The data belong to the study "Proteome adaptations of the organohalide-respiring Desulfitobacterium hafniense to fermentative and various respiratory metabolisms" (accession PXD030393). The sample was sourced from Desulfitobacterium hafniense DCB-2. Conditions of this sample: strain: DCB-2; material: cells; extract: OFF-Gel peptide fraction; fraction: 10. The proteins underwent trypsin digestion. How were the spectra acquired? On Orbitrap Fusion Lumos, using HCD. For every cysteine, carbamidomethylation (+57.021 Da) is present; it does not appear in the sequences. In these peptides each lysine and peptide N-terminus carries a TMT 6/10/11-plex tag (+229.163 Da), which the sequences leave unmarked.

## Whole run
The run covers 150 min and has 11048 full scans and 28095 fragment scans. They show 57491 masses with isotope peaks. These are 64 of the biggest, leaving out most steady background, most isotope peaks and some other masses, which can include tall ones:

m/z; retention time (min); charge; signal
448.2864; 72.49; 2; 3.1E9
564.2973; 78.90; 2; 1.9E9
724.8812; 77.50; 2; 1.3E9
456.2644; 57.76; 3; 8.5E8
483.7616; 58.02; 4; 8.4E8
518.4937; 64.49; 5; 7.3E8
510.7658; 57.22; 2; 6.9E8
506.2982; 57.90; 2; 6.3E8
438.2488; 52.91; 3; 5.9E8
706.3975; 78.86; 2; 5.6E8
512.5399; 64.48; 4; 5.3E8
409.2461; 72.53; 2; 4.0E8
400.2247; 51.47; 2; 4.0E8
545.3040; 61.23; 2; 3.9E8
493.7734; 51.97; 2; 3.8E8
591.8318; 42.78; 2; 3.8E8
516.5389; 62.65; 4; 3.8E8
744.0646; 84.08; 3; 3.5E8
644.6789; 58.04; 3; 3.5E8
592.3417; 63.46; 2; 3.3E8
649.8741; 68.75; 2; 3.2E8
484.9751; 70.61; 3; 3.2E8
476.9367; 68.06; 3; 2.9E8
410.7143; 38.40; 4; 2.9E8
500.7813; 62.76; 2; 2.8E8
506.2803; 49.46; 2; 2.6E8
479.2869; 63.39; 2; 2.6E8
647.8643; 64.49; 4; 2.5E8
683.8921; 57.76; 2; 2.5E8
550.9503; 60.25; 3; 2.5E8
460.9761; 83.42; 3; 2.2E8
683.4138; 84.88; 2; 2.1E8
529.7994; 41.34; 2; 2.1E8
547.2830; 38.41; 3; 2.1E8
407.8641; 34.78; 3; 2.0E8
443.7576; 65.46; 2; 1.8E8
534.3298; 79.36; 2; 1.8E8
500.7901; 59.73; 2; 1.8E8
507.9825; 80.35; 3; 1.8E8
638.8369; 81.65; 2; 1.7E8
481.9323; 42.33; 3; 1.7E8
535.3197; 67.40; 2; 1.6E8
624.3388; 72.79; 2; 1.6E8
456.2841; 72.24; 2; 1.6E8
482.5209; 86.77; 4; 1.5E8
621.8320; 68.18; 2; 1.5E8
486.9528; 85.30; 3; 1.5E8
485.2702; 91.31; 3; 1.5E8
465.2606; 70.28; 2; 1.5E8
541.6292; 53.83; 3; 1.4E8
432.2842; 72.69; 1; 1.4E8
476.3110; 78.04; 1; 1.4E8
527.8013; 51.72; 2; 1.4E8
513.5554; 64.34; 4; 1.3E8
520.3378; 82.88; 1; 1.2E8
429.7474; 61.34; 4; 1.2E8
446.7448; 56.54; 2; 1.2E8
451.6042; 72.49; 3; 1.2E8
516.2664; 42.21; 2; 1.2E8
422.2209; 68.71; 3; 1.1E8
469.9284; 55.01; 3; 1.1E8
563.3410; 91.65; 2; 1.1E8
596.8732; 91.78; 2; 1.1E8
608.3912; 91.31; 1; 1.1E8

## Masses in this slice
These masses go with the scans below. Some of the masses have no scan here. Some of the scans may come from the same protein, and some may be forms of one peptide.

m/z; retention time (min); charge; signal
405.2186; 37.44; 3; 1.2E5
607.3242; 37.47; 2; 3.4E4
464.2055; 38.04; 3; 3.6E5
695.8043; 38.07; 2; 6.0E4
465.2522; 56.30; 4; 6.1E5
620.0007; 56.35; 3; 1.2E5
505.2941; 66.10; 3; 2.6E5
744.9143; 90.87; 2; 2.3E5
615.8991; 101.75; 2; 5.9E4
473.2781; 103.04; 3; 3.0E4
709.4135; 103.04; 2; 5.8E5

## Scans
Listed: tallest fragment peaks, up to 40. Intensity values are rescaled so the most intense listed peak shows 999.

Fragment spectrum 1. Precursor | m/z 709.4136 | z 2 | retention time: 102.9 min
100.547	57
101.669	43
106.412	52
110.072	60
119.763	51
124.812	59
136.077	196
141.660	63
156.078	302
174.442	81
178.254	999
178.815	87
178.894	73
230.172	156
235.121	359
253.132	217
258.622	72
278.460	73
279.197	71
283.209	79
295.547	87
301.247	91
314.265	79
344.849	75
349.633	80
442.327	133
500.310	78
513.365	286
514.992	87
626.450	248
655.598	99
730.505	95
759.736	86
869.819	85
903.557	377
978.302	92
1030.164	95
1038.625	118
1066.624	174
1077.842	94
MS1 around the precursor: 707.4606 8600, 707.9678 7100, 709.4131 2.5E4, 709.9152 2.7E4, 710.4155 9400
Interpretation: VLALYGGYVPH
P(correct): 0.99
Could also be: none found
Assigned peaks: 110.072 = imm. H; 136.077 = imm. Y; 156.078 = y1; 230.172 = cleaved tag; 235.121 = y2-H2O; 253.132 = y2; 301.247 = a1; 442.327 = b2; 513.365 = b3; 626.450 = b4; 903.557 = b7; 1038.625 = a8; 1066.624 = b8

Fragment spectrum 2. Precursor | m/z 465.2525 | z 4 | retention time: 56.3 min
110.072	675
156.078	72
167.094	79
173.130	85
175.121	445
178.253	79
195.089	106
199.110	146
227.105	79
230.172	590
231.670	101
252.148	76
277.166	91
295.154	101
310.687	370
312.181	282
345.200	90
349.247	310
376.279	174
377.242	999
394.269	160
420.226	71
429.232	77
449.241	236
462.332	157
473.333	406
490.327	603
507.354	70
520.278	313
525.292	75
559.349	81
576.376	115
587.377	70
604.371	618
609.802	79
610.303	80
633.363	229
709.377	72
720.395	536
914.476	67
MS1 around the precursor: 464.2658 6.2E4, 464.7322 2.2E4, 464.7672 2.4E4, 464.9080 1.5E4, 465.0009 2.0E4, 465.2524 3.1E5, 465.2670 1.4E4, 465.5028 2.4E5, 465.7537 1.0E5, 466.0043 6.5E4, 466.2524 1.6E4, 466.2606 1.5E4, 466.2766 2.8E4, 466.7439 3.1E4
Interpretation: FINPENGHSLAHHR
P(correct): 0.99
Could also be: none found
Assigned peaks: 110.072 = imm. H; 167.094 = int GH-CO; 175.121 = y1; 195.089 = int GH; 199.110 = int PE-CO; 227.105 = int PE; 230.172 = cleaved tag; 295.154 = y2-NH3; 312.181 = y2; 349.247 = a1; 377.242 = b1; 420.226 = y7-H2O++; 429.232 = y7++; 449.241 = y3; 462.332 = a2; 490.327 = b2; 520.278 = y4; 576.376 = a3; 604.371 = b3; 633.363 = y5; 720.395 = y6; 914.476 = y8

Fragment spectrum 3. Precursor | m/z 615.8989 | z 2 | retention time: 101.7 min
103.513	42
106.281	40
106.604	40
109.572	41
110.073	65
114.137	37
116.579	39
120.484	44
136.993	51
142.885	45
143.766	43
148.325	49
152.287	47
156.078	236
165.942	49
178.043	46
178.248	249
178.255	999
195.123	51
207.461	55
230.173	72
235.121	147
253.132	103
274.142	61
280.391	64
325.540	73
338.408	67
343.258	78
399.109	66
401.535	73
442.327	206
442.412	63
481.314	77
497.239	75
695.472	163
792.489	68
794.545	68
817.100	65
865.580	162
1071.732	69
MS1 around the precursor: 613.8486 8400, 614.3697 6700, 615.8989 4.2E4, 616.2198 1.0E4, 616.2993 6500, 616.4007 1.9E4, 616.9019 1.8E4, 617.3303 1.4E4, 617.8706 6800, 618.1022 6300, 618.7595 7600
Interpretation: LVPGVVALPH
P(correct): 0.99
Could also be: none found
Assigned peaks: 110.073 = imm. H; 156.078 = y1; 230.173 = cleaved tag; 235.121 = y2-H2O; 253.132 = y2; 343.258 = b1; 442.327 = b2; 695.472 = b5; 794.545 = b6; 865.580 = b7

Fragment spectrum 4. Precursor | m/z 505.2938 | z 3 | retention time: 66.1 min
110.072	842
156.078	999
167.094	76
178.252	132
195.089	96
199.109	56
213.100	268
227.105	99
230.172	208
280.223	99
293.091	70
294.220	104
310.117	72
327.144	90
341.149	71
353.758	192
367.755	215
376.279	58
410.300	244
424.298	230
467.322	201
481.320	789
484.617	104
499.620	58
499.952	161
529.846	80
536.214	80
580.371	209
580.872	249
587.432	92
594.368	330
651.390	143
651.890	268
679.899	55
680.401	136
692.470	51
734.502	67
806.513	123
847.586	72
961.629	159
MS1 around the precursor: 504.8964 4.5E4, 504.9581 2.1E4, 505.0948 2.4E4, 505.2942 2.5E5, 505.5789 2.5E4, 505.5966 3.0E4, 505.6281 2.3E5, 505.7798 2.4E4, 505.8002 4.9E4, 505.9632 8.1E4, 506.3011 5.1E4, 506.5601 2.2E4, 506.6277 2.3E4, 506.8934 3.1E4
Interpretation: KFINPENGH
P(correct): 0.99
Could also be: none found
Assigned peaks: 110.072 = imm. H; 156.078 = y1; 195.089 = y2-H2O; 199.109 = int PE-CO; 213.100 = y2; 227.105 = int PE; 230.172 = cleaved tag; 294.220 = b1++; 310.117 = y3-NH3; 327.144 = y3; 341.149 = int NPE; 367.755 = b2++; 424.298 = b3++; 481.320 = b4++; 499.620 = precursor-NH3+++; 529.846 = b5++; 536.214 = y5-NH3; 587.432 = b1; 594.368 = b6++; 651.390 = b7++; 679.899 = b8++; 734.502 = b2; 847.586 = b3; 961.629 = b4

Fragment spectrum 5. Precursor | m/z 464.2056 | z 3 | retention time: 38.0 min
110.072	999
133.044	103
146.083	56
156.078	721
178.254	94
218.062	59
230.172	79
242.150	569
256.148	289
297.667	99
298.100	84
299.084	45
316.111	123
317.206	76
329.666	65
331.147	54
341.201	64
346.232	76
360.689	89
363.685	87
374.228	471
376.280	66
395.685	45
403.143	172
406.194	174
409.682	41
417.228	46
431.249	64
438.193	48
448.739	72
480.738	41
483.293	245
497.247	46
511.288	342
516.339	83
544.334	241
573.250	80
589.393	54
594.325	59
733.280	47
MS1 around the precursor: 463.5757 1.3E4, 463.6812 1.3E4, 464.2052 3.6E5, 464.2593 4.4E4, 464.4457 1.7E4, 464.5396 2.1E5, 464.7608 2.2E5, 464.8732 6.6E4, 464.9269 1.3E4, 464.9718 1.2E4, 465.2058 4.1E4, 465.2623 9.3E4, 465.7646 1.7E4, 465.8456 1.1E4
Interpretation: SGHM[Oxidation]CGISCH
P(correct): 0.99
Could also be: none found
Assigned peaks: 110.072 = imm. H; 133.044 = imm. C(cam); 156.078 = y1; 218.062 = int CG; 230.172 = cleaved tag; 256.148 = b3++; 298.100 = y2-H2O; 316.111 = y2; 317.206 = b1; 329.666 = b4++; 331.147 = int CGI; 346.232 = a2; 374.228 = b2; 403.143 = y3; 409.682 = b5++; 438.193 = b6++; 483.293 = a3; 511.288 = b3; 573.250 = y5; 594.325 = b4-CH4SO; 733.280 = y6

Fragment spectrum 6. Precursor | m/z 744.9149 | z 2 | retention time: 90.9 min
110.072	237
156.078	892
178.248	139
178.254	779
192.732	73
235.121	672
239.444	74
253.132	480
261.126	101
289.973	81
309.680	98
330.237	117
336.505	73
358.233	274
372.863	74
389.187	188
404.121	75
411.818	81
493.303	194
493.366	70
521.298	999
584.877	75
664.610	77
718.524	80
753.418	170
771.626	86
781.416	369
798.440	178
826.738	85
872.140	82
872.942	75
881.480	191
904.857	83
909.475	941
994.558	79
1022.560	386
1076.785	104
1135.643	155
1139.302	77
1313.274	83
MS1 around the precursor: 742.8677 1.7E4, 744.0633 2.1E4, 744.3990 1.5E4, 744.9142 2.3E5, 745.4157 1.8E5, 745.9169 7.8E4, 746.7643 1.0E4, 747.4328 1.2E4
Interpretation: GAYPYQLITPH
P(correct): 0.99
Could also be: none found
Assigned peaks: 110.072 = imm. H; 156.078 = y1; 235.121 = y2-H2O; 253.132 = y2; 261.126 = int YP; 330.237 = a2; 358.233 = b2; 389.187 = int PYQ; 493.303 = a3; 521.298 = b3; 753.418 = a5; 781.416 = b5; 881.480 = a6; 909.475 = b6; 1022.560 = b7; 1135.643 = b8

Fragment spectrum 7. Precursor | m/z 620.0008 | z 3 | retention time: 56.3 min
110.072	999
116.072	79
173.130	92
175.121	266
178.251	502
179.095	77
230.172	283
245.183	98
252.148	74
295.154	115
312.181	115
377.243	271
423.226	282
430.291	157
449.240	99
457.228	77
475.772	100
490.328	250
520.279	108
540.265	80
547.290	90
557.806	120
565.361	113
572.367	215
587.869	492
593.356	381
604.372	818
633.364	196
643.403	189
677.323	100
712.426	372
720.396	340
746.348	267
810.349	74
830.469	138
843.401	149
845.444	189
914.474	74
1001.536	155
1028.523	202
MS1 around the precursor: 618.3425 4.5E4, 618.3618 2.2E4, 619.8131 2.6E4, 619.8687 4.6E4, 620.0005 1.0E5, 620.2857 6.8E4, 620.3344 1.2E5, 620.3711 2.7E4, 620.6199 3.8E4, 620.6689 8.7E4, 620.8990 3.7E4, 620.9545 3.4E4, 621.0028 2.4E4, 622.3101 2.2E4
Same neutral mass as scan 2, in a different charge state and at about the same time. Shared peaks include that scan's b3, y1, y2, y3, y4, y5, y6 and y8.
Interpretation: FINPENGHSLAHHR
P(correct): 0.99
Could also be: none found
Assigned peaks: 110.072 = imm. H; 175.121 = y1; 230.172 = cleaved tag; 295.154 = y2-NH3; 312.181 = y2; 377.243 = b1; 449.240 = y3; 490.328 = b2; 520.279 = y4; 604.372 = b3; 633.364 = y5; 720.396 = y6; 830.469 = b5; 914.474 = y8; 1001.536 = b7; 1028.523 = y9

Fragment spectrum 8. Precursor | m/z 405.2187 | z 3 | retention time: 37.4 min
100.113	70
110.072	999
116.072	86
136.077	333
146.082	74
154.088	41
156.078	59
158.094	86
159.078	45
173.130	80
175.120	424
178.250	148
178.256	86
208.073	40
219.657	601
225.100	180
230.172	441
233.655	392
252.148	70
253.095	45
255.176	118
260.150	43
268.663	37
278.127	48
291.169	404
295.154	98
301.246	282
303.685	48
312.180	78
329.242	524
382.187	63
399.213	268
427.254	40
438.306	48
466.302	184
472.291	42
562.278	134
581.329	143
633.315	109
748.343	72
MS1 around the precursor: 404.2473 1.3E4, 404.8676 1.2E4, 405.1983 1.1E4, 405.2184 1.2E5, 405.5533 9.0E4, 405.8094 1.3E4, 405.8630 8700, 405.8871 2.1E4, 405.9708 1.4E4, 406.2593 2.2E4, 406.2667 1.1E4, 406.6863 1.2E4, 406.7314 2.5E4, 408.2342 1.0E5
Interpretation: VHN[Deamidated]AYSHR
P(correct): 0.99
Could also be: none found
Assigned peaks: 110.072 = imm. H; 136.077 = imm. Y; 158.094 = y1-NH3; 175.120 = y1; 225.100 = int SH; 230.172 = cleaved tag; 233.655 = b2++; 253.095 = int HN[Deamidated]; 291.169 = b3++; 295.154 = y2-NH3; 301.246 = a1; 312.180 = y2; 329.242 = b1; 382.187 = y3-NH3; 399.213 = y3; 438.306 = a2; 466.302 = b2; 562.278 = y4; 581.329 = b3; 633.315 = y5; 748.343 = y6

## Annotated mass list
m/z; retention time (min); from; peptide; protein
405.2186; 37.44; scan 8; VHN[Deamidated]AYSHR; FAD dependent oxidoreductase (B8G1B5)
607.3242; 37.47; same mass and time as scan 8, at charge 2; VHN[Deamidated]AYSHR; FAD dependent oxidoreductase (B8G1B5)
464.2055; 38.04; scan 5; SGHM[Oxidation]CGISCH; Molybdopterin oxidoreductase (B8FR75)
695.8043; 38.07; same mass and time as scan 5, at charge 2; SGHM[Oxidation]CGISCH; Molybdopterin oxidoreductase (B8FR75)
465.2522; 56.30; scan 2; FINPENGHSLAHHR; FAD dependent oxidoreductase (B8G1B5)
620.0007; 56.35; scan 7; FINPENGHSLAHHR; FAD dependent oxidoreductase (B8G1B5)
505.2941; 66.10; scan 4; KFINPENGH; FAD dependent oxidoreductase (B8G1B5)
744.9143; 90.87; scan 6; GAYPYQLITPH; a variant or close relative of Molybdopterin oxidoreductase (B8FR75)
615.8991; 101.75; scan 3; LVPGVVALPH; a variant or close relative of Molybdopterin oxidoreductase (B8FR75)
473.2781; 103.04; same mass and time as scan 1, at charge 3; VLALYGGYVPH; Molybdopterin oxidoreductase (B8FR75)
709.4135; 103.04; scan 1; VLALYGGYVPH; Molybdopterin oxidoreductase (B8FR75)

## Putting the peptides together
- Scans 1, 3, 5 and 6: 4 peptides of Molybdopterin oxidoreductase (Dhaf_1950, B8FR75) or of its close relatives.
- Scans 2, 4, 7 and 8: 3 peptides of FAD dependent oxidoreductase (Dhaf_3145, B8G1B5). These scans cover residues 719-733 and 753-760 of its 769 residues.